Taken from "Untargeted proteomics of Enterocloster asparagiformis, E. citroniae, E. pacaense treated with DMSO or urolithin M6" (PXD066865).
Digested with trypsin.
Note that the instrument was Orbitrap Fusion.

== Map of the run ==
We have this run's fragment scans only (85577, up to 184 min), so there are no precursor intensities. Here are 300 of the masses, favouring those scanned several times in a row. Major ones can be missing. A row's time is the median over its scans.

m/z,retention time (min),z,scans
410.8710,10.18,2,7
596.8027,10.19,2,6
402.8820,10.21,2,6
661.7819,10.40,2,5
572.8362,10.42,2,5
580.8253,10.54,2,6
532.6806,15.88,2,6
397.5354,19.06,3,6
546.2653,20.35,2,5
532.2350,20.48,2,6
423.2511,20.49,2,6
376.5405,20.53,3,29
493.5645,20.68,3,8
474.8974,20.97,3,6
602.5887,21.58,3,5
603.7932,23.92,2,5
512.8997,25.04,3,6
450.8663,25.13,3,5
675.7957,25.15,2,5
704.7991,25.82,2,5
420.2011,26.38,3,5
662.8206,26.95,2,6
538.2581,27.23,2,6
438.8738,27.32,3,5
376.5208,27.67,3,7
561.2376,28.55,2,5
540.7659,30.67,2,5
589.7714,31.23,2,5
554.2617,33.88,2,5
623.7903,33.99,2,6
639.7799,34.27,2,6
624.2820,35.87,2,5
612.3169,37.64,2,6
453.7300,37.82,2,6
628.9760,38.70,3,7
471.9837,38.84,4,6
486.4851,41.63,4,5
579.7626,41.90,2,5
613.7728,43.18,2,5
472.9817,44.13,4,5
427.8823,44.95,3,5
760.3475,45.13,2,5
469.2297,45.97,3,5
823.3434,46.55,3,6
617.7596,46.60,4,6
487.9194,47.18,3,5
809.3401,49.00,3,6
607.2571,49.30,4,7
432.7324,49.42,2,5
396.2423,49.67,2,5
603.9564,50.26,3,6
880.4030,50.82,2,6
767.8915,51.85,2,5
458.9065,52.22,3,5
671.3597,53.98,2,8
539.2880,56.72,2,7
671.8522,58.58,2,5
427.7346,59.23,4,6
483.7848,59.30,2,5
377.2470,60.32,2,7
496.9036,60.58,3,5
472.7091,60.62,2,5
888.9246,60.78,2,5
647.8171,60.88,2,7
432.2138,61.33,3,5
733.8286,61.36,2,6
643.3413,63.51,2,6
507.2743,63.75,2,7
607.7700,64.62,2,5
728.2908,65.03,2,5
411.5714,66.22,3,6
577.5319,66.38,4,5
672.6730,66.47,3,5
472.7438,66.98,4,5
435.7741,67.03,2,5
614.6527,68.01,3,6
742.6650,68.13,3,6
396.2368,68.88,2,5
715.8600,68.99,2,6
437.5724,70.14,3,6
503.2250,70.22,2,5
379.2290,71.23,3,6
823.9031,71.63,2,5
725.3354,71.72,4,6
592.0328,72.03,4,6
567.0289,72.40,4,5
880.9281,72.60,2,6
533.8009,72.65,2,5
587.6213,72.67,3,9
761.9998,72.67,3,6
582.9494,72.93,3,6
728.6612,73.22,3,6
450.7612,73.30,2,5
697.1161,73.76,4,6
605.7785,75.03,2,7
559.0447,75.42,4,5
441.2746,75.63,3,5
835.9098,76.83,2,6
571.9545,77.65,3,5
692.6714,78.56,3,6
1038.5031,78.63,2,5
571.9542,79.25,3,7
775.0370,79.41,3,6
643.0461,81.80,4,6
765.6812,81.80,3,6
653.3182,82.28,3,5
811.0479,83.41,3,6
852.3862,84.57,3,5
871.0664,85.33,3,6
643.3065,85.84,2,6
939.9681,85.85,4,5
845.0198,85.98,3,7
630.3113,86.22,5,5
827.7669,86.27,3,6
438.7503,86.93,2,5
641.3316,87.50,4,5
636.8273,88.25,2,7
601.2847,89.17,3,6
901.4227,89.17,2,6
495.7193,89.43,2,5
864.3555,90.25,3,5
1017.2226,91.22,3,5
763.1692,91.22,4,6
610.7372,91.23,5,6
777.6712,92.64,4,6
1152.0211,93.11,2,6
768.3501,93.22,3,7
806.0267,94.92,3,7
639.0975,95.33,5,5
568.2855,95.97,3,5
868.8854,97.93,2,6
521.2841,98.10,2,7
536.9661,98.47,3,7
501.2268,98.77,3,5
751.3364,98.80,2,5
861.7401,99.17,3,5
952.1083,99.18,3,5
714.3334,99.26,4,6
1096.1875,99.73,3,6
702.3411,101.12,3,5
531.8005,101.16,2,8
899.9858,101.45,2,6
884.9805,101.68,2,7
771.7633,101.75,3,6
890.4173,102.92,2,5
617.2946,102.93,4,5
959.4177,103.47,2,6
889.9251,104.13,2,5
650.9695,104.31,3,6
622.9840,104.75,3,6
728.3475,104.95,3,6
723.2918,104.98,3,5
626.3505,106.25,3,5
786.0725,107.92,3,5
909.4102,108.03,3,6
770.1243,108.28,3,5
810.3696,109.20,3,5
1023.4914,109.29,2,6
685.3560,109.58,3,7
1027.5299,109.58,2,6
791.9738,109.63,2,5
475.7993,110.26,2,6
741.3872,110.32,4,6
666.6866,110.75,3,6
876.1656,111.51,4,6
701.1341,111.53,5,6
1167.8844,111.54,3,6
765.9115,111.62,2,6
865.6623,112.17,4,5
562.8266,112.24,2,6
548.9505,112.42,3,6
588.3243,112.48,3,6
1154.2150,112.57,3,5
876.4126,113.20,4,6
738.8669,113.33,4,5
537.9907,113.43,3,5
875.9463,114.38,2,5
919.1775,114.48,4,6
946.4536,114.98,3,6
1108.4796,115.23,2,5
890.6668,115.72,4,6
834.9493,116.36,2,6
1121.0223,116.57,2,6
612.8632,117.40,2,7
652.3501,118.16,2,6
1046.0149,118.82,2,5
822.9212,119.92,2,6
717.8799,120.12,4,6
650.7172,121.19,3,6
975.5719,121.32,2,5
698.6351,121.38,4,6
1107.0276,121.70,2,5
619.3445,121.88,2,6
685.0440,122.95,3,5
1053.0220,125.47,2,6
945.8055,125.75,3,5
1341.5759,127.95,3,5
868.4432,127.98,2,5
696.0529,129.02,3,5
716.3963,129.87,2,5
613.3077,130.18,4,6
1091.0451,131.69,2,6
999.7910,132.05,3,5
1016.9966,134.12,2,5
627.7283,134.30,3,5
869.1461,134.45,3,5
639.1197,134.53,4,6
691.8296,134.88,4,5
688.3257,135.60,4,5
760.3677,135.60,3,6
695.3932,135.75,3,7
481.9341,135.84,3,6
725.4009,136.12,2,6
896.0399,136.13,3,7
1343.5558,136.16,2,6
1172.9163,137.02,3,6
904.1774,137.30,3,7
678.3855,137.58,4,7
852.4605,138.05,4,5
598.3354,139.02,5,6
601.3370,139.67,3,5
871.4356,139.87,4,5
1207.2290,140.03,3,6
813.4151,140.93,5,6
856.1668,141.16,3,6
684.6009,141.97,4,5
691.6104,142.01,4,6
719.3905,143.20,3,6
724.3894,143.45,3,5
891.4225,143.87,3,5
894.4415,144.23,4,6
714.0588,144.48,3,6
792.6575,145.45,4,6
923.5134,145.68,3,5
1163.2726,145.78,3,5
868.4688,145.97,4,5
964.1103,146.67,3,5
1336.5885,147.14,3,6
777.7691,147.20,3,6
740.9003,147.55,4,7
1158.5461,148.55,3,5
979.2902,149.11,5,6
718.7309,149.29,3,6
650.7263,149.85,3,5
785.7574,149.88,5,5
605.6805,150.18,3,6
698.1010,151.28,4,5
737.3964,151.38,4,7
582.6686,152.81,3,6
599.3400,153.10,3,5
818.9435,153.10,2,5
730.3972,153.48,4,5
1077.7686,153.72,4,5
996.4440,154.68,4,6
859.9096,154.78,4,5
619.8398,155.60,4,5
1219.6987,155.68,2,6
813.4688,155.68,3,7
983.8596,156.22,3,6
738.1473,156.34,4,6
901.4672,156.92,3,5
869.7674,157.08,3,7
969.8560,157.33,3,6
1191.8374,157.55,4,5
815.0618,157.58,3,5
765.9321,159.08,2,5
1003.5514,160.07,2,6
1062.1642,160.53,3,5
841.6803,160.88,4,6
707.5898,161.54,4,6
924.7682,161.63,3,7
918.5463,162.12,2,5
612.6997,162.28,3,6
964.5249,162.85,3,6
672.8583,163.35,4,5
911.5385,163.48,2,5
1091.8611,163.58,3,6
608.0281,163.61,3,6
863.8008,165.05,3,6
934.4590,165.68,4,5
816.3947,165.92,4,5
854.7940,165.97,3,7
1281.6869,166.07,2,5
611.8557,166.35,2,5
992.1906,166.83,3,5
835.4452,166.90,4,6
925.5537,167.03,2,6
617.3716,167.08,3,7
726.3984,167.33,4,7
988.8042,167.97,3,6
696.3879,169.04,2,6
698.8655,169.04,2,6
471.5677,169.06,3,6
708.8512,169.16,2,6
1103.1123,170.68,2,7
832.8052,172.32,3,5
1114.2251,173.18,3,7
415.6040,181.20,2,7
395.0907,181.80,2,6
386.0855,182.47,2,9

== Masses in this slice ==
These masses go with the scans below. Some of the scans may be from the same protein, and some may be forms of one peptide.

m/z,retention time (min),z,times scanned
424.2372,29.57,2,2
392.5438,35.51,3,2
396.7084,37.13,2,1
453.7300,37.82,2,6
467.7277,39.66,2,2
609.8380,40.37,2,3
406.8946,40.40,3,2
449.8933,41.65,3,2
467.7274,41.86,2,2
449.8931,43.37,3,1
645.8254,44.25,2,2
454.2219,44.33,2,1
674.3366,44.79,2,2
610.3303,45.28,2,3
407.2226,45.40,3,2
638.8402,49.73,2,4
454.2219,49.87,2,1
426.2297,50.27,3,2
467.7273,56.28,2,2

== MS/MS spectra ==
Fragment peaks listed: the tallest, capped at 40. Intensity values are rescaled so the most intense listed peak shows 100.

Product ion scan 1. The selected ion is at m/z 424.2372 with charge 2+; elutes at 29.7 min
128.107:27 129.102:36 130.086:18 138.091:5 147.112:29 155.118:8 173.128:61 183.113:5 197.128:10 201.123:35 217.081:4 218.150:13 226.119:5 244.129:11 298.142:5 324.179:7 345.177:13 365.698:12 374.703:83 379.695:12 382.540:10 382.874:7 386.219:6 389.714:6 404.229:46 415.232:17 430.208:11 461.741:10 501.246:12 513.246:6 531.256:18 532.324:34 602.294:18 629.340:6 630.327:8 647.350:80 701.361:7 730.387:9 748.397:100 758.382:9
Peak assignments:
147.112 y1
218.150 y2
404.229 y3
532.324 y4
647.350 y5
324.179 y5 2+
748.397 y6
374.703 y6 2+
201.123 b2
630.327 b5
701.361 b6
129.102 y1-H2O
130.086 y1-NH3
386.219 y3-H2O
629.340 y5-H2O
730.387 y6-H2O
365.698 y6-H2O 2+
183.113 b2-H2O
298.142 b3-H2O
173.128 a2
415.232 prec-H2O 2+
217.081 int TD
244.129 int DK
345.177 int TDK
430.208 int DKW
501.246 int DKWA
531.256 int TDKW
ID: VTDKWAK (0.99)
Source protein: Glucan-binding YG repeat protein (ABID13_002364, A0ABV2FXG7, Enterocloster citroniae)

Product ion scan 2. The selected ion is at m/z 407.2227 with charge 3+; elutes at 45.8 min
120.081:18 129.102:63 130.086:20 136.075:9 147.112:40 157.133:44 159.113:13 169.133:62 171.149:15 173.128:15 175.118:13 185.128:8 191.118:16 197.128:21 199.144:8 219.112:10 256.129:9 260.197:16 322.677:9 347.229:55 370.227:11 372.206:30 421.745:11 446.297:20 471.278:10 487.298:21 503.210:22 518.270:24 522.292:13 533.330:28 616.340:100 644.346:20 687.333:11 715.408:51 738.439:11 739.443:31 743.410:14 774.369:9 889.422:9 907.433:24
Peak assignments:
147.112 y1
260.197 y2
347.229 y3
446.297 y4
533.330 y5
907.433 y9
518.270 y10 2+
185.128 b2
687.333 b7
774.369 b8
129.102 y1-H2O
130.086 y1-NH3
889.422 y9-H2O
157.133 a2
ID: ALKN[Deamidated]SGDSVSLK (0.95)
Source protein: Glucan-binding YG repeat protein (ABID13_002364, A0ABV2FXG7, Enterocloster citroniae)

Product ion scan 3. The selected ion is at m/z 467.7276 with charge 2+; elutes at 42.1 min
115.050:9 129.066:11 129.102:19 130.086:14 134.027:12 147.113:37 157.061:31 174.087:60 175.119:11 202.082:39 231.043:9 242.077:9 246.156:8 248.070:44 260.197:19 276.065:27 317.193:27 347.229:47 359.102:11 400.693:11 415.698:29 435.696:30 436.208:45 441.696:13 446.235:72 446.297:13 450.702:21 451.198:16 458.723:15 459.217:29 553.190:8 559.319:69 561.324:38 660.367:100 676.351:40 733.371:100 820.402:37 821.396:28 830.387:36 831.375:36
Relative to scan 2, this peptide measures about 285.21 Da lighter. The peaks in common include scan 2's y1, y2, y3 and y4.
Peak assignments:
147.113 y1
260.197 y2
347.229 y3
446.297 y4
561.324 y5
676.351 y6
733.371 y7
820.402 y8
202.082 b2
129.102 y1-H2O
130.086 y1-NH3
242.077 b3-NH3
174.087 a2
458.723 prec-H2O 2+
459.217 prec-NH3 2+
ID: NSGDS[Formyl]VSLK (0.90)
Source protein: Glucan-binding YG repeat protein (ABID13_002364, A0ABV2FXG7, Enterocloster citroniae)

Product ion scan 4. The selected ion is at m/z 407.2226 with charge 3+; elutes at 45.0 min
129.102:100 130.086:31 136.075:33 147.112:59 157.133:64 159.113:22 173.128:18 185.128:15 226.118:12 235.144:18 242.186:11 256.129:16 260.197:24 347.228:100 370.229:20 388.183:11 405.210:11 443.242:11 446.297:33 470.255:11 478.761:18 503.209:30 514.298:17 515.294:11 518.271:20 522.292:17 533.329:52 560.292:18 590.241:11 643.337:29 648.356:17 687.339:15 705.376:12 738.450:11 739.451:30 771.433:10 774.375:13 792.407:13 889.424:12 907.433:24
Same precursor as scan 2. The peaks in common include scan 2's b2, y1, y2, y3, y4, y5, y9 and y10 2+.
Peak assignments:
147.112 y1
260.197 y2
347.228 y3
446.297 y4
533.329 y5
648.356 y6
705.376 y7
792.407 y8
907.433 y9
518.271 y10 2+
185.128 b2
129.102 y1-H2O
130.086 y1-NH3
242.186 y2-H2O
889.424 y9-H2O
157.133 a2
388.183 int KN[Deamidated]SG
ID: ALKN[Deamidated]SGDSVSLK (0.99)
Source protein: Glucan-binding YG repeat protein (ABID13_002364, A0ABV2FXG7, Enterocloster citroniae)

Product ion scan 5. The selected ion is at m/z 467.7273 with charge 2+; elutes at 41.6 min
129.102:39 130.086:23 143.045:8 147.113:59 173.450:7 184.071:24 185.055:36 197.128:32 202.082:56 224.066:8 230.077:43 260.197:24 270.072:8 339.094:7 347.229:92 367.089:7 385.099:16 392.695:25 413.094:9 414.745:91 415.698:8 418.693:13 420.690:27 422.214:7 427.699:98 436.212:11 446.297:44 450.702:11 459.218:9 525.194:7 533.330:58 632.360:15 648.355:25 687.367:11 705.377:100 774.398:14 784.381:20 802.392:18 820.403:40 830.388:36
The same precursor as scan 3 and at about the same time. A modification may sit on another residue here, which would move the fragments between the two sites. The peaks in common include scan 3's y1, y2, y3, y4 and y8.
Peak assignments:
147.113 y1
260.197 y2
347.229 y3
446.297 y4
533.330 y5
648.355 y6
705.377 y7
820.403 y8
230.077 b2
129.102 y1-H2O
130.086 y1-NH3
687.367 y7-H2O
802.392 y8-H2O
270.072 b3-NH3
385.099 b4-NH3
202.082 a2
459.218 prec-NH3 2+
ID: NS[Formyl]GDSVSLK (0.85)
Source protein: Glucan-binding YG repeat protein (ABID13_002364, A0ABV2FXG7, Enterocloster citroniae)

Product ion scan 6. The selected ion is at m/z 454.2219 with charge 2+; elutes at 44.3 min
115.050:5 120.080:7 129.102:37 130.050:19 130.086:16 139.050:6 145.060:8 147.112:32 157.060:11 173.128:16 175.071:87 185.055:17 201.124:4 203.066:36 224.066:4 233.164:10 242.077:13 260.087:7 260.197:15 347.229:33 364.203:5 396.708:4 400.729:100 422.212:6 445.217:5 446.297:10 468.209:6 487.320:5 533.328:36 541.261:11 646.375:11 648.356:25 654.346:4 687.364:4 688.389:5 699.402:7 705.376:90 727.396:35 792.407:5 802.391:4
Relative to scan 4, the neutral mass is about 312.22 Da lighter. Shared peaks include that scan's y1, y2, y3, y4, y5, y6, y7 and y8.
Peak assignments:
147.112 y1
260.197 y2
347.229 y3
446.297 y4
533.328 y5
648.356 y6
705.376 y7
792.407 y8
396.708 y8 2+
203.066 b2
260.087 b3
129.102 y1-H2O
130.086 y1-NH3
687.364 y7-H2O
185.055 b2-H2O
242.077 b3-H2O
175.071 a2
445.217 prec-H2O 2+
145.060 int SG
173.128 int SL-CO
201.124 int SL
ID: N[Deamidated]SGDSVSLK (0.99)
Source protein: Glucan-binding YG repeat protein (ABID13_002364, A0ABV2FXG7, Enterocloster citroniae)

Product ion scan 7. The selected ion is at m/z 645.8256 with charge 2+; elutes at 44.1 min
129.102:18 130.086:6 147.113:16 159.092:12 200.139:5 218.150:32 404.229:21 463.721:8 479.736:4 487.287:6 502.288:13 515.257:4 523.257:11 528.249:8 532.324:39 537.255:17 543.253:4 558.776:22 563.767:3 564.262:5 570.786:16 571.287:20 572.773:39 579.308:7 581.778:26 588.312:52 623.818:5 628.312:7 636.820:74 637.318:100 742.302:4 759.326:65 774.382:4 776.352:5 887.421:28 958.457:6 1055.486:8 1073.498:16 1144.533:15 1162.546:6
Relative to scan 1, the neutral mass is about 443.18 Da heavier. Shared peaks include that scan's y1, y2, y3 and y4. Moved by the same mass: scan 1's b5 to 1073.498 (b9 here), b6 to 1144.533 (b10 here).
Peak assignments:
147.113 y1
218.150 y2
404.229 y3
532.324 y4
502.288 y8 2+
588.312 y10 2+
543.253 b5
759.326 b7
887.421 b8
1073.498 b9
537.255 b9 2+
1144.533 b10
572.773 b10 2+
129.102 y1-H2O
130.086 y1-NH3
200.139 y2-H2O
579.308 y10-H2O 2+
742.302 b7-NH3
1055.486 b9-H2O
528.249 b9-H2O 2+
563.767 b10-H2O 2+
564.262 b10-NH3 2+
515.257 a5
636.820 prec-H2O 2+
637.318 prec-NH3 2+
159.092 Imm-W
ID: N[Deamidated]GDRVTDKWAK (0.99)
Source protein: Glucan-binding YG repeat protein (ABID13_002364, A0ABV2FXG7, Enterocloster citroniae)

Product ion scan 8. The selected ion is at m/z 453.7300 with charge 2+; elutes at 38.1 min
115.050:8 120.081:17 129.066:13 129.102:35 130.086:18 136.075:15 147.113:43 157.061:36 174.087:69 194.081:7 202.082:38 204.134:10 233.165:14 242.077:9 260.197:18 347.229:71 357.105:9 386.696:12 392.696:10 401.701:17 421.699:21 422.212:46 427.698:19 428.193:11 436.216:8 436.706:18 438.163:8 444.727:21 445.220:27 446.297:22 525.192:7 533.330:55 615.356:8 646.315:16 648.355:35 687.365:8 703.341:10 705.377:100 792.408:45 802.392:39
Relative to scan 6, the neutral mass is about 0.98 Da lighter. Shared peaks include that scan's y1, y2, y3, y4, y5, y6, y7 and y8. Shifted by that mass: scan 6's b2 to 202.082.
Peak assignments:
147.113 y1
260.197 y2
347.229 y3
446.297 y4
533.330 y5
648.355 y6
705.377 y7
792.408 y8
202.082 b2
129.102 y1-H2O
130.086 y1-NH3
687.365 y7-H2O
242.077 b3-NH3
357.105 b4-NH3
174.087 a2
444.727 prec-H2O 2+
445.220 prec-NH3 2+
ID: NSGDSVSLK (0.99)
Source protein: Glucan-binding YG repeat protein (ABID13_002364, A0ABV2FXG7, Enterocloster citroniae)

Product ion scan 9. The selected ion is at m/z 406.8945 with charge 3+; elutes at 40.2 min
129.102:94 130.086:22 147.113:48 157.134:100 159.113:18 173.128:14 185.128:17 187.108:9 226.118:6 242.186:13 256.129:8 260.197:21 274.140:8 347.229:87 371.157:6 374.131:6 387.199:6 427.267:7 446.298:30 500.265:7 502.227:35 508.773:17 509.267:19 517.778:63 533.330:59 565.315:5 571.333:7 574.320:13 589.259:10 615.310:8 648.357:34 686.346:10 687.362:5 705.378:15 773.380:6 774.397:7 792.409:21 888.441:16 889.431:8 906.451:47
Relative to scan 4, the neutral mass is about 0.98 Da lighter. The peaks in common include that scan's y1, y2, y3, y4, y5, y6, y7 and y8. Shifted by that mass, divided by the ion's charge: that scan's y9 to 906.451, y10 2+ to 517.778.
Peak assignments:
147.113 y1
260.197 y2
347.229 y3
446.298 y4
533.330 y5
648.357 y6
705.378 y7
792.409 y8
906.451 y9
517.778 y10 2+
574.320 y11 2+
185.128 b2
427.267 b4
686.346 b7
773.380 b8
129.102 y1-H2O
130.086 y1-NH3
242.186 y2-H2O
687.362 y7-H2O
774.397 y8-H2O
888.441 y9-H2O
889.431 y9-NH3
508.773 y10-H2O 2+
509.267 y10-NH3 2+
565.315 y11-H2O 2+
157.134 a2
159.113 int SV-CO
187.108 int SV
256.129 int SVS-H2O
274.140 int SVS
374.131 int NSGD
387.199 int KNSG
ID: ALKNSGDSVSLK (0.99)
Source protein: Glucan-binding YG repeat protein (ABID13_002364, A0ABV2FXG7, Enterocloster citroniae)

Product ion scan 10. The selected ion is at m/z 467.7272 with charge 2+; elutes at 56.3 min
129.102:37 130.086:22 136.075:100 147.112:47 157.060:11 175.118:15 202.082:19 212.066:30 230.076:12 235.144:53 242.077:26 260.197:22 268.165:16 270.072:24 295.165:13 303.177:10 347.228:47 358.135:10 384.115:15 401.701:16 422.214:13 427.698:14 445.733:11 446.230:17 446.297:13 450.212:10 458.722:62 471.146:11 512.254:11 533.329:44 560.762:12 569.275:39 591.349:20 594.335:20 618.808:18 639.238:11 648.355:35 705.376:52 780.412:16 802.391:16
The same precursor as scan 5, but 15 min later. Recurring here: that scan's b2, y1, y2, y3, y4, y5, y6 and y7.
Peak assignments:
147.112 y1
260.197 y2
347.228 y3
446.297 y4
533.329 y5
648.355 y6
705.376 y7
230.076 b2
129.102 y1-H2O
130.086 y1-NH3
802.391 y8-H2O
401.701 y8-H2O 2+
212.066 b2-H2O
270.072 b3-NH3
384.115 b4-H2O
471.146 b5-H2O
202.082 a2
458.722 prec-H2O 2+
ID: NS[Formyl]GDSVSLK (0.60); [Formyl]-NSGDSVSLK (0.30)
The doubt is over which residue is modified.
Source protein: Glucan-binding YG repeat protein (ABID13_002364, A0ABV2FXG7, Enterocloster citroniae)

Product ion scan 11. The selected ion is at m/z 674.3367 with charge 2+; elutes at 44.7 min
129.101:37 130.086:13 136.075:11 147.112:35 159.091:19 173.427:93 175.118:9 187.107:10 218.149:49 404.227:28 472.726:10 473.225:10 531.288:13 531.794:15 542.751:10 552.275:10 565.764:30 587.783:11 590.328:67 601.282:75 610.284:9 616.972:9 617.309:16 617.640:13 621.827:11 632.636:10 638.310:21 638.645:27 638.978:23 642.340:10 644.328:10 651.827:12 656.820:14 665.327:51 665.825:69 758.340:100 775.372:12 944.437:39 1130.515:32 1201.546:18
Compared with scan 7, the neutral mass is about 57.02 Da heavier. Shared peaks include scan 7's y1, y2 and y3. Moved by the same mass, divided by the ion's charge: that scan's b8 to 944.437, b9 to 1130.515, b9 2+ to 565.764, b10 to 1201.546, b10 2+ to 601.282.
Peak assignments:
147.112 y1
218.149 y2
404.227 y3
590.328 y4
531.288 y8 2+
617.309 y10 2+
758.340 b7
944.437 b8
472.726 b8 2+
1130.515 b9
565.764 b9 2+
1201.546 b10
601.282 b10 2+
129.101 y1-H2O
130.086 y1-NH3
665.327 prec-H2O 2+
665.825 prec-NH3 2+
159.091 Imm-W
473.225 b8 2+ isotope
531.794 y8 2+ isotope
ID: NGDRVTDK[Carboxymethyl]WAK (0.75)
Source protein: Glucan-binding YG repeat protein (ABID13_002364, A0ABV2FXG7, Enterocloster citroniae), if the peptide is right

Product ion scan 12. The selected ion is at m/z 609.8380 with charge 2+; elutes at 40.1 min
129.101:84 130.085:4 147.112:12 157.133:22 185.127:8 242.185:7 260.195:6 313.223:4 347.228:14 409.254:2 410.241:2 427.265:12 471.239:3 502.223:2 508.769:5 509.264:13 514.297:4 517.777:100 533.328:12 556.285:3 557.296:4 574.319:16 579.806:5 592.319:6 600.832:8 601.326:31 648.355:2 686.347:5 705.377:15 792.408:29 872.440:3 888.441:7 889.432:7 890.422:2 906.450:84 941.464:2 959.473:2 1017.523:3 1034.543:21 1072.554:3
Same neutral mass as scan 9, at another charge and at about the same time. Shared peaks include that scan's y3, y5, y6, y7, y8, y9, y10 2+ and y11 2+.
Peak assignments:
147.112 y1
260.195 y2
347.228 y3
533.328 y5
648.355 y6
705.377 y7
792.408 y8
906.450 y9
1034.543 y10
517.777 y10 2+
574.319 y11 2+
185.127 b2
313.223 b3
427.265 b4
514.297 b5
686.347 b7
872.440 b9
959.473 b10
1072.554 b11
129.101 y1-H2O
130.085 y1-NH3
242.185 y2-H2O
888.441 y9-H2O
889.432 y9-NH3
1017.523 y10-NH3
508.769 y10-H2O 2+
509.264 y10-NH3 2+
409.254 b4-H2O
410.241 b4-NH3
941.464 b10-H2O
471.239 b10-H2O 2+
157.133 a2
600.832 prec-H2O 2+
601.326 prec-NH3 2+
ID: ALKNSGDSVSLK (0.99)
Source protein: Glucan-binding YG repeat protein (ABID13_002364, A0ABV2FXG7, Enterocloster citroniae)

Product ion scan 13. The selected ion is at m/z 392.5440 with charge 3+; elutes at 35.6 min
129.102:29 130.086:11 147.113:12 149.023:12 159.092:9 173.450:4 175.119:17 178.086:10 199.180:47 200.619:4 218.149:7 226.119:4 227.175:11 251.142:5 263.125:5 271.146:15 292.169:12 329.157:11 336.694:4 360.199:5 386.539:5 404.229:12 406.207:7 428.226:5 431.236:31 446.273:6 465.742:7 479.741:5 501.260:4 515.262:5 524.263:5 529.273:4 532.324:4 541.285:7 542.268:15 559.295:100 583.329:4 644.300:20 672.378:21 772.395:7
Against scan 1, this peptide measures about 328.15 Da heavier. Shared peaks include that scan's y1, y2, y3 and y4. Moved by the same mass: that scan's b2 to 529.273 (b5 here).
Peak assignments:
147.113 y1
218.149 y2
404.229 y3
532.324 y4
329.157 b3
428.226 b4
529.273 b5
644.300 b6
772.395 b7
479.741 b8 2+
515.262 b9 2+
129.102 y1-H2O
130.086 y1-NH3
386.539 prec-H2O 3+
159.092 Imm-W
ID: GDRVTDKWAK (0.99)
Source protein: Glucan-binding YG repeat protein (ABID13_002364, A0ABV2FXG7, Enterocloster citroniae)

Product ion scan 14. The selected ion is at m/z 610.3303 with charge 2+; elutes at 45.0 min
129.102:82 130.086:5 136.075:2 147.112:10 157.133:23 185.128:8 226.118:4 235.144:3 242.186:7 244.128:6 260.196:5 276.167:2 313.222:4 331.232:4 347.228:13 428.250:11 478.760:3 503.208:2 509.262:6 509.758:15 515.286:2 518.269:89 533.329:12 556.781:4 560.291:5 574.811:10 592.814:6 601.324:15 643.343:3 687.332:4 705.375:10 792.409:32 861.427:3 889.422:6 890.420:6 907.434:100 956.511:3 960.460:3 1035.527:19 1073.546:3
Same neutral mass as scan 4, in a different charge state and at about the same time. The peaks in common include scan 4's y1, y2, y3, y5, y7, y8, y9 and y10 2+.
Peak assignments:
147.112 y1
260.196 y2
347.228 y3
533.329 y5
705.375 y7
792.409 y8
907.434 y9
1035.527 y10
518.269 y10 2+
574.811 y11 2+
185.128 b2
313.222 b3
428.250 b4
515.286 b5
687.332 b7
960.460 b10
1073.546 b11
129.102 y1-H2O
130.086 y1-NH3
242.186 y2-H2O
889.422 y9-H2O
509.262 y10-H2O 2+
509.758 y10-NH3 2+
157.133 a2
601.324 prec-H2O 2+
244.128 int KN[Deamidated]
890.420 y9-H2O isotope
ID: ALKN[Deamidated]SGDSVSLK (0.99)
Source protein: Glucan-binding YG repeat protein (ABID13_002364, A0ABV2FXG7, Enterocloster citroniae)

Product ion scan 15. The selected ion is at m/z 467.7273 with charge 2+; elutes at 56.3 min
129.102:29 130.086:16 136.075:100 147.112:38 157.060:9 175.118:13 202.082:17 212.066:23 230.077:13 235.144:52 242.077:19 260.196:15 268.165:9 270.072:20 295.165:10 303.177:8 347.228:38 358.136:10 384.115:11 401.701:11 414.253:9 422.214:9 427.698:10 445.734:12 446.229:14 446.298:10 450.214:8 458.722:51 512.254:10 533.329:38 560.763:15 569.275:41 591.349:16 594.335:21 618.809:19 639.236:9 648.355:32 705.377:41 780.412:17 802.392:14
Same precursor as scan 5, but 15 min later. Recurring here: scan 5's b2, y1, y2, y3, y4, y5, y6 and y7.
Peak assignments:
147.112 y1
260.196 y2
347.228 y3
446.298 y4
533.329 y5
648.355 y6
705.377 y7
230.077 b2
129.102 y1-H2O
130.086 y1-NH3
802.392 y8-H2O
401.701 y8-H2O 2+
212.066 b2-H2O
270.072 b3-NH3
384.115 b4-H2O
202.082 a2
458.722 prec-H2O 2+
ID: NS[Formyl]GDSVSLK (0.70); [Formyl]-NSGDSVSLK (0.15)
The doubt is over which residue is modified.
Source protein: Glucan-binding YG repeat protein (ABID13_002364, A0ABV2FXG7, Enterocloster citroniae)

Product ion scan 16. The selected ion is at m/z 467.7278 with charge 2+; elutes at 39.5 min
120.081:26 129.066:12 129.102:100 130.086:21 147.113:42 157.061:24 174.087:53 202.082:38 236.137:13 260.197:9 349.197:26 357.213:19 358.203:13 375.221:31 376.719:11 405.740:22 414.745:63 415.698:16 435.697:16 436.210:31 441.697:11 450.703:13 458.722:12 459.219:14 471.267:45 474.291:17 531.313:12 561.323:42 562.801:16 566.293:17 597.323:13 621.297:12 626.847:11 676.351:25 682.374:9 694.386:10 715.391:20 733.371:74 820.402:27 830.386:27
Same precursor as scan 3, but 3 min earlier. A modification may sit on another residue here, which would move the fragments between the two sites. Recurring here: that scan's b2, y1, y2, y5, y6, y7 and y8.
Peak assignments:
147.113 y1
260.197 y2
375.221 y3
474.291 y4
561.323 y5
676.351 y6
733.371 y7
820.402 y8
202.082 b2
129.102 y1-H2O
130.086 y1-NH3
357.213 y3-H2O
174.087 a2
458.722 prec-H2O 2+
ID: NSGDSVS[Formyl]LK (0.90)
Source protein: Glucan-binding YG repeat protein (ABID13_002364, A0ABV2FXG7, Enterocloster citroniae)

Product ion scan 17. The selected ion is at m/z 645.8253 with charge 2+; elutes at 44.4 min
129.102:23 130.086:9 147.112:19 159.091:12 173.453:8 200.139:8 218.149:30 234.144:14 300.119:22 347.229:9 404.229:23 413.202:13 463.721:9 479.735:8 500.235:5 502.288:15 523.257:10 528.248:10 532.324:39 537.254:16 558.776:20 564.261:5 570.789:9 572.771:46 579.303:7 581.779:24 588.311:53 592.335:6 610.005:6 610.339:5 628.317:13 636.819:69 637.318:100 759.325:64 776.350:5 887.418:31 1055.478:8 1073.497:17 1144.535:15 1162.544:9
Same precursor as scan 7 and at about the same time. Recurring here: scan 7's b10, b10 2+, y1, y2, y3, y4, y8 2+ and y10 2+.
Peak assignments:
147.112 y1
218.149 y2
404.229 y3
532.324 y4
502.288 y8 2+
588.311 y10 2+
759.325 b7
887.418 b8
1073.497 b9
537.254 b9 2+
1144.535 b10
572.771 b10 2+
129.102 y1-H2O
130.086 y1-NH3
200.139 y2-H2O
579.303 y10-H2O 2+
1055.478 b9-H2O
528.248 b9-H2O 2+
564.261 b10-NH3 2+
636.819 prec-H2O 2+
159.091 Imm-W
637.318 prec-H2O 2+ isotope
ID: N[Deamidated]GDRVTDKWAK (0.99)
Source protein: Glucan-binding YG repeat protein (ABID13_002364, A0ABV2FXG7, Enterocloster citroniae)

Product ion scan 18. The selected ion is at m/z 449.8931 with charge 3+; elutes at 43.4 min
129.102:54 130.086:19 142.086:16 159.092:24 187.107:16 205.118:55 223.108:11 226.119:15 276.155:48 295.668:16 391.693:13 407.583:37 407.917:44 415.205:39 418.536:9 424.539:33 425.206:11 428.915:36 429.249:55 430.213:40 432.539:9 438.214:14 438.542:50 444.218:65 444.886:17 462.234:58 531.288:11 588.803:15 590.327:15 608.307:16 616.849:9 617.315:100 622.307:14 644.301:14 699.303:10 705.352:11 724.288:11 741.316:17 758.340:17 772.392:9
Peak assignments: nothing assigned
ID: unassigned

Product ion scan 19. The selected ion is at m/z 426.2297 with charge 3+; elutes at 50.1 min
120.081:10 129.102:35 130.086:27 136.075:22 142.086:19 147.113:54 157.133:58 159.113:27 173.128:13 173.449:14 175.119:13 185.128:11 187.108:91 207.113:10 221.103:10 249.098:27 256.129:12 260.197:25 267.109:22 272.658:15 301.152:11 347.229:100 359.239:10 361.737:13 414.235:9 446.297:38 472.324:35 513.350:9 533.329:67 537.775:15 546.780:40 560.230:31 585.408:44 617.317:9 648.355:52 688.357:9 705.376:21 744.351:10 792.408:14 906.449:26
Against scan 9, this peptide measures about 58.01 Da heavier. The peaks in common include scan 9's y2, y3, y4, y5, y6, y7, y8 and y9. Shifted by that mass, divided by the ion's charge: scan 9's b7 to 744.351, y10 2+ to 546.780.
Peak assignments:
147.113 y1
260.197 y2
347.229 y3
446.297 y4
533.329 y5
648.355 y6
705.376 y7
792.408 y8
906.449 y9
546.780 y10 2+
185.128 b2
744.351 b7
129.102 y1-H2O
130.086 y1-NH3
688.357 y7-NH3
537.775 y10-H2O 2+
157.133 a2
159.113 int SV-CO
187.108 int SV
301.152 int K[Carboxymethyl]N
414.235 int LK[Carboxymethyl]N
ID: ALK[Carboxymethyl]NSGDSVSLK (0.75)
Source protein: Glucan-binding YG repeat protein (ABID13_002364, A0ABV2FXG7, Enterocloster citroniae), if the peptide is right

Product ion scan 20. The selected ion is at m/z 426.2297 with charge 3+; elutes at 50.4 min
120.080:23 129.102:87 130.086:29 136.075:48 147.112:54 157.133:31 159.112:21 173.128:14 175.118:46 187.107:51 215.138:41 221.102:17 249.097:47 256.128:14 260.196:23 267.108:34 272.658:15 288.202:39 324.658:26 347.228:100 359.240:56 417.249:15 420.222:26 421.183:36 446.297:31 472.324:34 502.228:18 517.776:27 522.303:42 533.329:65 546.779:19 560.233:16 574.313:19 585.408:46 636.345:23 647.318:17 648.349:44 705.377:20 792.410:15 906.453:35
Against scan 9, this peptide measures about 58.01 Da heavier. Shared peaks include scan 9's y2, y3, y4, y5, y6, y7, y8 and y9. Moved by the same mass, divided by the ion's charge: scan 9's y10 2+ to 546.779.
Peak assignments:
147.112 y1
260.196 y2
347.228 y3
446.297 y4
533.329 y5
648.349 y6
705.377 y7
792.410 y8
906.453 y9
546.779 y10 2+
129.102 y1-H2O
130.086 y1-NH3
215.138 y4-NH3 2+
157.133 a2
420.222 prec-H2O 3+
ID: ALK[Carboxymethyl]NSGDSVSLK (0.70)
Source protein: Glucan-binding YG repeat protein (ABID13_002364, A0ABV2FXG7, Enterocloster citroniae), if the peptide is right

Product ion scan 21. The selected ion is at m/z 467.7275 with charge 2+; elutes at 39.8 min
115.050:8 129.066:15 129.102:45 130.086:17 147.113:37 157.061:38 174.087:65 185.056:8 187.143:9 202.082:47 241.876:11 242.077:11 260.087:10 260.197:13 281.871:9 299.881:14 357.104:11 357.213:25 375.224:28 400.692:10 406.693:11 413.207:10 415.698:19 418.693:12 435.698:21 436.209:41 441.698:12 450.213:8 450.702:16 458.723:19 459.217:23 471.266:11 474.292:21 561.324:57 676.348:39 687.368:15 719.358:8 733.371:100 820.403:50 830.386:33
The same precursor as scan 3, but 2 min earlier. A modification may sit on another residue here, which would move the fragments between the two sites. Recurring here: that scan's b2, y1, y2, y5, y6, y7 and y8.
Peak assignments:
147.113 y1
260.197 y2
375.224 y3
474.292 y4
561.324 y5
676.348 y6
733.371 y7
820.403 y8
202.082 b2
129.102 y1-H2O
130.086 y1-NH3
357.213 y3-H2O
185.056 b2-NH3
242.077 b3-NH3
357.104 b4-NH3
174.087 a2
458.723 prec-H2O 2+
459.217 prec-NH3 2+
260.087 int SGD
ID: NSGDSVS[Formyl]LK (0.90)
Source protein: Glucan-binding YG repeat protein (ABID13_002364, A0ABV2FXG7, Enterocloster citroniae)

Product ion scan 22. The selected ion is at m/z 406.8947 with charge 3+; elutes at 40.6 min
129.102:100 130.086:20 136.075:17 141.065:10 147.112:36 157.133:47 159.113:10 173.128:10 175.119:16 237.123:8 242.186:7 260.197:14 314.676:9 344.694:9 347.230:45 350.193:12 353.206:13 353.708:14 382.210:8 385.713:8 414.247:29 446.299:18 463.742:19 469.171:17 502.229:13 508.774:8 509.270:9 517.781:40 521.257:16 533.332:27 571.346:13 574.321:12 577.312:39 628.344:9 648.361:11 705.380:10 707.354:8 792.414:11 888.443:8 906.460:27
The same precursor as scan 9 and at about the same time. The peaks in common include that scan's y4, y5, y6, y7, y8, y9, y10 2+ and y11 2+.
Peak assignments:
147.112 y1
260.197 y2
347.230 y3
446.299 y4
533.332 y5
648.361 y6
705.380 y7
792.414 y8
906.460 y9
517.781 y10 2+
574.321 y11 2+
129.102 y1-H2O
130.086 y1-NH3
242.186 y2-H2O
888.443 y9-H2O
508.774 y10-H2O 2+
509.270 y10-NH3 2+
157.133 a2
ID: ALKNSGDSVSLK (0.99)
Source protein: Glucan-binding YG repeat protein (ABID13_002364, A0ABV2FXG7, Enterocloster citroniae)

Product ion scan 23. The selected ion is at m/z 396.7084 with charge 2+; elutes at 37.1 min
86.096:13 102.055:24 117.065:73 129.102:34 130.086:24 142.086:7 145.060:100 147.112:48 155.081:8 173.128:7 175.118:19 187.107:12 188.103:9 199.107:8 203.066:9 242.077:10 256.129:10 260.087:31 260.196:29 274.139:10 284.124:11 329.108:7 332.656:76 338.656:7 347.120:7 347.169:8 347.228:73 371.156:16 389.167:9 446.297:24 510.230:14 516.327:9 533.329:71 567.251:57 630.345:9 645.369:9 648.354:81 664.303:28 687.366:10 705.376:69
Against scan 8, this peptide measures about 114.04 Da lighter. Shared peaks include that scan's y1, y2, y3, y4, y5, y6 and y7.
Peak assignments:
147.112 y1
260.196 y2
347.228 y3
446.297 y4
533.329 y5
648.354 y6
705.376 y7
145.060 b2
260.087 b3
347.120 b4
129.102 y1-H2O
130.086 y1-NH3
630.345 y6-H2O
687.366 y7-H2O
242.077 b3-H2O
329.108 b4-H2O
117.065 a2
187.107 int SV
203.066 int DS
256.129 int SVS-H2O
274.139 int SVS
389.167 int DSVS
86.096 Imm-L/I
ID: SGDSVSLK (0.99)
Source protein: Glucan-binding YG repeat protein (ABID13_002364, A0ABV2FXG7, Enterocloster citroniae)

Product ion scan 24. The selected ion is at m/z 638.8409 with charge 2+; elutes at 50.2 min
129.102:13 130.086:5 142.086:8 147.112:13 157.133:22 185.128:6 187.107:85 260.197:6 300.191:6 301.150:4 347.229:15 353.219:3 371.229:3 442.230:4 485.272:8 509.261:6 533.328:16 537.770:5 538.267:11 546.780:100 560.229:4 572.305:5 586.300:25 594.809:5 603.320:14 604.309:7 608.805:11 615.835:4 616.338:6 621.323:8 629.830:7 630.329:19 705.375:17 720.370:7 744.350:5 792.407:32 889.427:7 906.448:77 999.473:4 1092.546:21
Relative to scan 22, the neutral mass is about 58.00 Da heavier. Recurring here: scan 22's y1, y2, y3, y5, y7, y8 and y9. Moved by the same mass, divided by the ion's charge: that scan's y10 2+ to 546.780, y11 2+ to 603.320.
Peak assignments:
147.112 y1
260.197 y2
347.229 y3
533.328 y5
705.375 y7
792.407 y8
906.448 y9
1092.546 y10
546.780 y10 2+
603.320 y11 2+
185.128 b2
371.229 b3
485.272 b4
572.305 b5
744.350 b7
129.102 y1-H2O
130.086 y1-NH3
889.427 y9-NH3
537.770 y10-H2O 2+
538.267 y10-NH3 2+
594.809 y11-NH3 2+
353.219 b3-H2O
999.473 b10-H2O
157.133 a2
629.830 prec-H2O 2+
630.329 prec-NH3 2+
187.107 int SV
300.191 int LK[Carboxymethyl]
301.150 int K[Carboxymethyl]N
ID: ALK[Carboxymethyl]NSGDSVSLK (0.75)
Source protein: Glucan-binding YG repeat protein (ABID13_002364, A0ABV2FXG7, Enterocloster citroniae), if the peptide is right

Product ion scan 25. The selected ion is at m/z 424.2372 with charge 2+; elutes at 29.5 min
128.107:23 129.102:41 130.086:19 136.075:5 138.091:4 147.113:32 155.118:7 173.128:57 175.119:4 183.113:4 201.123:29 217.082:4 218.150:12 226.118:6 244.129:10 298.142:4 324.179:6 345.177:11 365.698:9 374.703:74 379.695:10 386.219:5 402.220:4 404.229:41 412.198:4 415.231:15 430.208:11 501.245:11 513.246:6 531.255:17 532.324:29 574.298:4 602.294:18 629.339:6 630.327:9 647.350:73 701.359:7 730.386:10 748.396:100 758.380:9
Same precursor as scan 1 and at about the same time. Recurring here: that scan's y1, y2, y3, y4, y5, y5 2+, y6 and y6 2+.
Peak assignments:
147.113 y1
218.150 y2
404.229 y3
532.324 y4
647.350 y5
324.179 y5 2+
748.396 y6
374.703 y6 2+
201.123 b2
630.327 b5
701.359 b6
129.102 y1-H2O
130.086 y1-NH3
386.219 y3-H2O
629.339 y5-H2O
730.386 y6-H2O
365.698 y6-H2O 2+
183.113 b2-H2O
298.142 b3-H2O
173.128 a2
415.231 prec-H2O 2+
217.082 int TD
244.129 int DK
345.177 int TDK
430.208 int DKW
501.245 int DKWA
531.255 int TDKW
ID: VTDKWAK (0.99)
Source protein: Glucan-binding YG repeat protein (ABID13_002364, A0ABV2FXG7, Enterocloster citroniae)

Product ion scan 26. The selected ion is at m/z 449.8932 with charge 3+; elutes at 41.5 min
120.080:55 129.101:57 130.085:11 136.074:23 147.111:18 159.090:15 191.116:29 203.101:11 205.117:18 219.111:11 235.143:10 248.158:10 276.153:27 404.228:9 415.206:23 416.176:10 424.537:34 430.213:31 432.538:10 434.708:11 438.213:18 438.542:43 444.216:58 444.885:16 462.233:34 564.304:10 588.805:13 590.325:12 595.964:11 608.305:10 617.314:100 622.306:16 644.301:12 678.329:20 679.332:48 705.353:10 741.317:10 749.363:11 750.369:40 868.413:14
Peak assignments:
147.111 y1
404.228 y3
590.325 y4
705.353 y5
588.805 y9 2+
617.314 y10 2+
129.101 y1-H2O
130.085 y1-NH3
608.305 y10-H2O 2+
741.317 b7-NH3
444.216 prec-NH3 3+
159.090 Imm-W
ID: NGDRVTDK[Carboxymethyl]WAK (0.45)
Source protein: Glucan-binding YG repeat protein (ABID13_002364, A0ABV2FXG7, Enterocloster citroniae), if the peptide is right

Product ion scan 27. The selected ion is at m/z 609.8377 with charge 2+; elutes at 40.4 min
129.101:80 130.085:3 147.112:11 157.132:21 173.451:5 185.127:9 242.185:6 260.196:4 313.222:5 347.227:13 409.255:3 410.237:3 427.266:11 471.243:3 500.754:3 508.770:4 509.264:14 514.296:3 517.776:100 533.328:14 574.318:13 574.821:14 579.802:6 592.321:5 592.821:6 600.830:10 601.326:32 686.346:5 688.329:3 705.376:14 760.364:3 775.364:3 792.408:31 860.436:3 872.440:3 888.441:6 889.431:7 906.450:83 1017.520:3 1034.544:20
Same precursor as scan 12 and at about the same time. Recurring here: scan 12's y3, y5, y7, y8, y9, y10, y10 2+ and y11 2+.
Peak assignments:
147.112 y1
260.196 y2
347.227 y3
533.328 y5
705.376 y7
792.408 y8
906.450 y9
1034.544 y10
517.776 y10 2+
574.318 y11 2+
185.127 b2
313.222 b3
427.266 b4
514.296 b5
686.346 b7
872.440 b9
129.101 y1-H2O
130.085 y1-NH3
242.185 y2-H2O
888.441 y9-H2O
889.431 y9-NH3
1017.520 y10-NH3
508.770 y10-H2O 2+
509.264 y10-NH3 2+
409.255 b4-H2O
410.237 b4-NH3
157.132 a2
600.830 prec-H2O 2+
601.326 prec-NH3 2+
574.821 y11 2+ isotope
ID: ALKNSGDSVSLK (0.99)
Source protein: Glucan-binding YG repeat protein (ABID13_002364, A0ABV2FXG7, Enterocloster citroniae)

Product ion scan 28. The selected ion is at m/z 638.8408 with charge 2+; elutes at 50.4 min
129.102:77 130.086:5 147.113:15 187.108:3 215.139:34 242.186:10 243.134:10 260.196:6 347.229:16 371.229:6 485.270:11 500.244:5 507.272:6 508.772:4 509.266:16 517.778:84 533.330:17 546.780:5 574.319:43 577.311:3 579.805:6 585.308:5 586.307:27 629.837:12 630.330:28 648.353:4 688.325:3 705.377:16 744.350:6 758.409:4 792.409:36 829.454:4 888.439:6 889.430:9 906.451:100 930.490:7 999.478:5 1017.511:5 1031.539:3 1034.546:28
Peak assignments: nothing assigned
ID: no peptide assigned

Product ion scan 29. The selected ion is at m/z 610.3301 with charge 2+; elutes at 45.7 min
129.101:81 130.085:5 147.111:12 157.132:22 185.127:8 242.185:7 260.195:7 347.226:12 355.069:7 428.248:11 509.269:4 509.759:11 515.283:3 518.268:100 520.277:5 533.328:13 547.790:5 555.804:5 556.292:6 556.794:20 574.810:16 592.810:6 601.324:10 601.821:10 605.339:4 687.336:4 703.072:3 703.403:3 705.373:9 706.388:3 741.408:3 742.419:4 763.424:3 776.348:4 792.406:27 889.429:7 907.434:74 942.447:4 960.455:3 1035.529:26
The same neutral mass as scan 4, at another charge. Shared peaks include that scan's y1, y2, y3, y5, y7, y8, y9 and y10 2+.
Peak assignments:
147.111 y1
260.195 y2
347.226 y3
533.328 y5
705.373 y7
792.406 y8
907.434 y9
1035.529 y10
518.268 y10 2+
574.810 y11 2+
185.127 b2
428.248 b4
515.283 b5
687.336 b7
960.455 b10
129.101 y1-H2O
130.085 y1-NH3
242.185 y2-H2O
889.429 y9-H2O
509.269 y10-H2O 2+
509.759 y10-NH3 2+
942.447 b10-H2O
157.132 a2
601.324 prec-H2O 2+
601.821 prec-NH3 2+
ID: ALKN[Deamidated]SGDSVSLK (0.99)
Source protein: Glucan-binding YG repeat protein (ABID13_002364, A0ABV2FXG7, Enterocloster citroniae)

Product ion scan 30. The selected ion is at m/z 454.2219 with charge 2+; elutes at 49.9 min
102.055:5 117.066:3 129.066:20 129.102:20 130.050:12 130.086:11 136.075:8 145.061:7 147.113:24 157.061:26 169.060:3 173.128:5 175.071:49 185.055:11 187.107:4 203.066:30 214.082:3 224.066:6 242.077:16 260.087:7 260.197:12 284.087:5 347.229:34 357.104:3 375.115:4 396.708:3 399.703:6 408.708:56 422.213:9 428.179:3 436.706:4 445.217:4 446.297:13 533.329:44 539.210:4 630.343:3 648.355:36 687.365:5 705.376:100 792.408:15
Same precursor as scan 6, but 6 min later. Recurring here: scan 6's y2, y3, y4, y5, y6, y7, y8 and y8 2+.
Peak assignments:
147.113 y1
260.197 y2
347.229 y3
446.297 y4
533.329 y5
648.355 y6
705.376 y7
792.408 y8
396.708 y8 2+
203.066 b2
260.087 b3
375.115 b4
129.102 y1-H2O
130.086 y1-NH3
630.343 y6-H2O
687.365 y7-H2O
185.055 b2-H2O
242.077 b3-H2O
357.104 b4-H2O
175.071 a2
445.217 prec-H2O 2+
117.066 int SG-CO
145.061 int SG
187.107 int SV
ID: N[Deamidated]SGDSVSLK (0.99)
Source protein: Glucan-binding YG repeat protein (ABID13_002364, A0ABV2FXG7, Enterocloster citroniae)

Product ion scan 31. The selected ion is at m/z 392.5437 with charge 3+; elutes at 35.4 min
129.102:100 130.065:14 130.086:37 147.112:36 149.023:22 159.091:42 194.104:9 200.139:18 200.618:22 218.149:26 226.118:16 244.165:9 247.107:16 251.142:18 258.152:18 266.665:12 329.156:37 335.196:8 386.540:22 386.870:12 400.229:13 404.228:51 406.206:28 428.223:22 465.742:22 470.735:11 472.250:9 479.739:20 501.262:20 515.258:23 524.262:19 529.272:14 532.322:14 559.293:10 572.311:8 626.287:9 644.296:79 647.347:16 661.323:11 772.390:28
The same precursor as scan 13 and at about the same time. Shared peaks include that scan's b6, b7, b8 2+, b9 2+, y1, y2, y3 and y4.
Peak assignments:
147.112 y1
218.149 y2
404.228 y3
532.322 y4
266.665 y4 2+
647.347 y5
329.156 b3
428.223 b4
529.272 b5
644.296 b6
772.390 b7
479.739 b8 2+
515.258 b9 2+
129.102 y1-H2O
130.086 y1-NH3
200.139 y2-H2O
194.104 y3-NH3 2+
258.152 y4-NH3 2+
626.287 b6-H2O
470.735 b8-H2O 2+
400.229 a4
386.540 prec-H2O 3+
386.870 prec-NH3 3+
472.250 int DRVT
159.091 Imm-W
ID: GDRVTDKWAK (0.99)
Source protein: Glucan-binding YG repeat protein (ABID13_002364, A0ABV2FXG7, Enterocloster citroniae)

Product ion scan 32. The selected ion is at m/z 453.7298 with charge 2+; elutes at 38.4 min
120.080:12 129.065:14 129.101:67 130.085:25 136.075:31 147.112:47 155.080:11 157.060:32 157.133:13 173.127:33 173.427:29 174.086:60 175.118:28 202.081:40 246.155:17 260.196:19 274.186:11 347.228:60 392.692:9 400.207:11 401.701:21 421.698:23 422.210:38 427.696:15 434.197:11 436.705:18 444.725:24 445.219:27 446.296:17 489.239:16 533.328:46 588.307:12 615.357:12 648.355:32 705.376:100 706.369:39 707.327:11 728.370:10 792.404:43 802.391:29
The same precursor as scan 8 and at about the same time. Shared peaks include scan 8's y1, y2, y3, y4, y5, y6, y7 and y8.
Peak assignments:
147.112 y1
260.196 y2
347.228 y3
446.296 y4
533.328 y5
648.355 y6
705.376 y7
792.404 y8
202.081 b2
129.101 y1-H2O
130.085 y1-NH3
174.086 a2
444.725 prec-H2O 2+
445.219 prec-NH3 2+
ID: NSGDSVSLK (0.99)
Source protein: Glucan-binding YG repeat protein (ABID13_002364, A0ABV2FXG7, Enterocloster citroniae)

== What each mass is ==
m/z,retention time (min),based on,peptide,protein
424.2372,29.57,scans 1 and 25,VTDKWAK,Glucan-binding YG repeat protein (A0ABV2FXG7)
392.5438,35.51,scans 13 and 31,GDRVTDKWAK,Glucan-binding YG repeat protein (A0ABV2FXG7)
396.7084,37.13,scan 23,SGDSVSLK,Glucan-binding YG repeat protein (A0ABV2FXG7)
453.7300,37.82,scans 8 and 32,NSGDSVSLK,Glucan-binding YG repeat protein (A0ABV2FXG7)
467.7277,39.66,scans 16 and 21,NSGDSVS[Formyl]LK,Glucan-binding YG repeat protein (A0ABV2FXG7)
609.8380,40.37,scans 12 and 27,ALKNSGDSVSLK,Glucan-binding YG repeat protein (A0ABV2FXG7)
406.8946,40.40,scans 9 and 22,ALKNSGDSVSLK,Glucan-binding YG repeat protein (A0ABV2FXG7)
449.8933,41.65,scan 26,NGDRVTDK[Carboxymethyl]WAK (only a guess),"Glucan-binding YG repeat protein (A0ABV2FXG7), if the peptide is right"
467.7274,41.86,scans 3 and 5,NSGDS[Formyl]VSLK,Glucan-binding YG repeat protein (A0ABV2FXG7)
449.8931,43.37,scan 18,unknown,-
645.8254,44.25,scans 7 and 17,N[Deamidated]GDRVTDKWAK,Glucan-binding YG repeat protein (A0ABV2FXG7)
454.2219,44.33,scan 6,N[Deamidated]SGDSVSLK,Glucan-binding YG repeat protein (A0ABV2FXG7)
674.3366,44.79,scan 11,NGDRVTDK[Carboxymethyl]WAK (uncertain),"Glucan-binding YG repeat protein (A0ABV2FXG7), if the peptide is right"
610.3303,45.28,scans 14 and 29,ALKN[Deamidated]SGDSVSLK,Glucan-binding YG repeat protein (A0ABV2FXG7)
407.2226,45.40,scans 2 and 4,ALKN[Deamidated]SGDSVSLK,Glucan-binding YG repeat protein (A0ABV2FXG7)
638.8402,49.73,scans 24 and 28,ALK[Carboxymethyl]NSGDSVSLK (uncertain),"Glucan-binding YG repeat protein (A0ABV2FXG7), if the peptide is right"
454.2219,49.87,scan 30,N[Deamidated]SGDSVSLK,Glucan-binding YG repeat protein (A0ABV2FXG7)
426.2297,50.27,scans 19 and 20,ALK[Carboxymethyl]NSGDSVSLK (uncertain),"Glucan-binding YG repeat protein (A0ABV2FXG7), if the peptide is right"
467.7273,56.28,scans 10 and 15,NS[Formyl]GDSVSLK (site uncertain),Glucan-binding YG repeat protein (A0ABV2FXG7)

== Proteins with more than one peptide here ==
- Scans 1, 2, 3, 4, 5, 6, 7, 8, 9, 10, 12, 13, 14, 15, 16, 17, 21, 22, 23, 25, 27, 29, 30, 31 and 32: 6 peptides of Glucan-binding YG repeat protein (ABID13_002364, A0ABV2FXG7, Enterocloster citroniae). These scans cover residues 44-54 and 121-132 of its 583 residues. Scans 11, 19, 20, 24 and 26 may belong here too.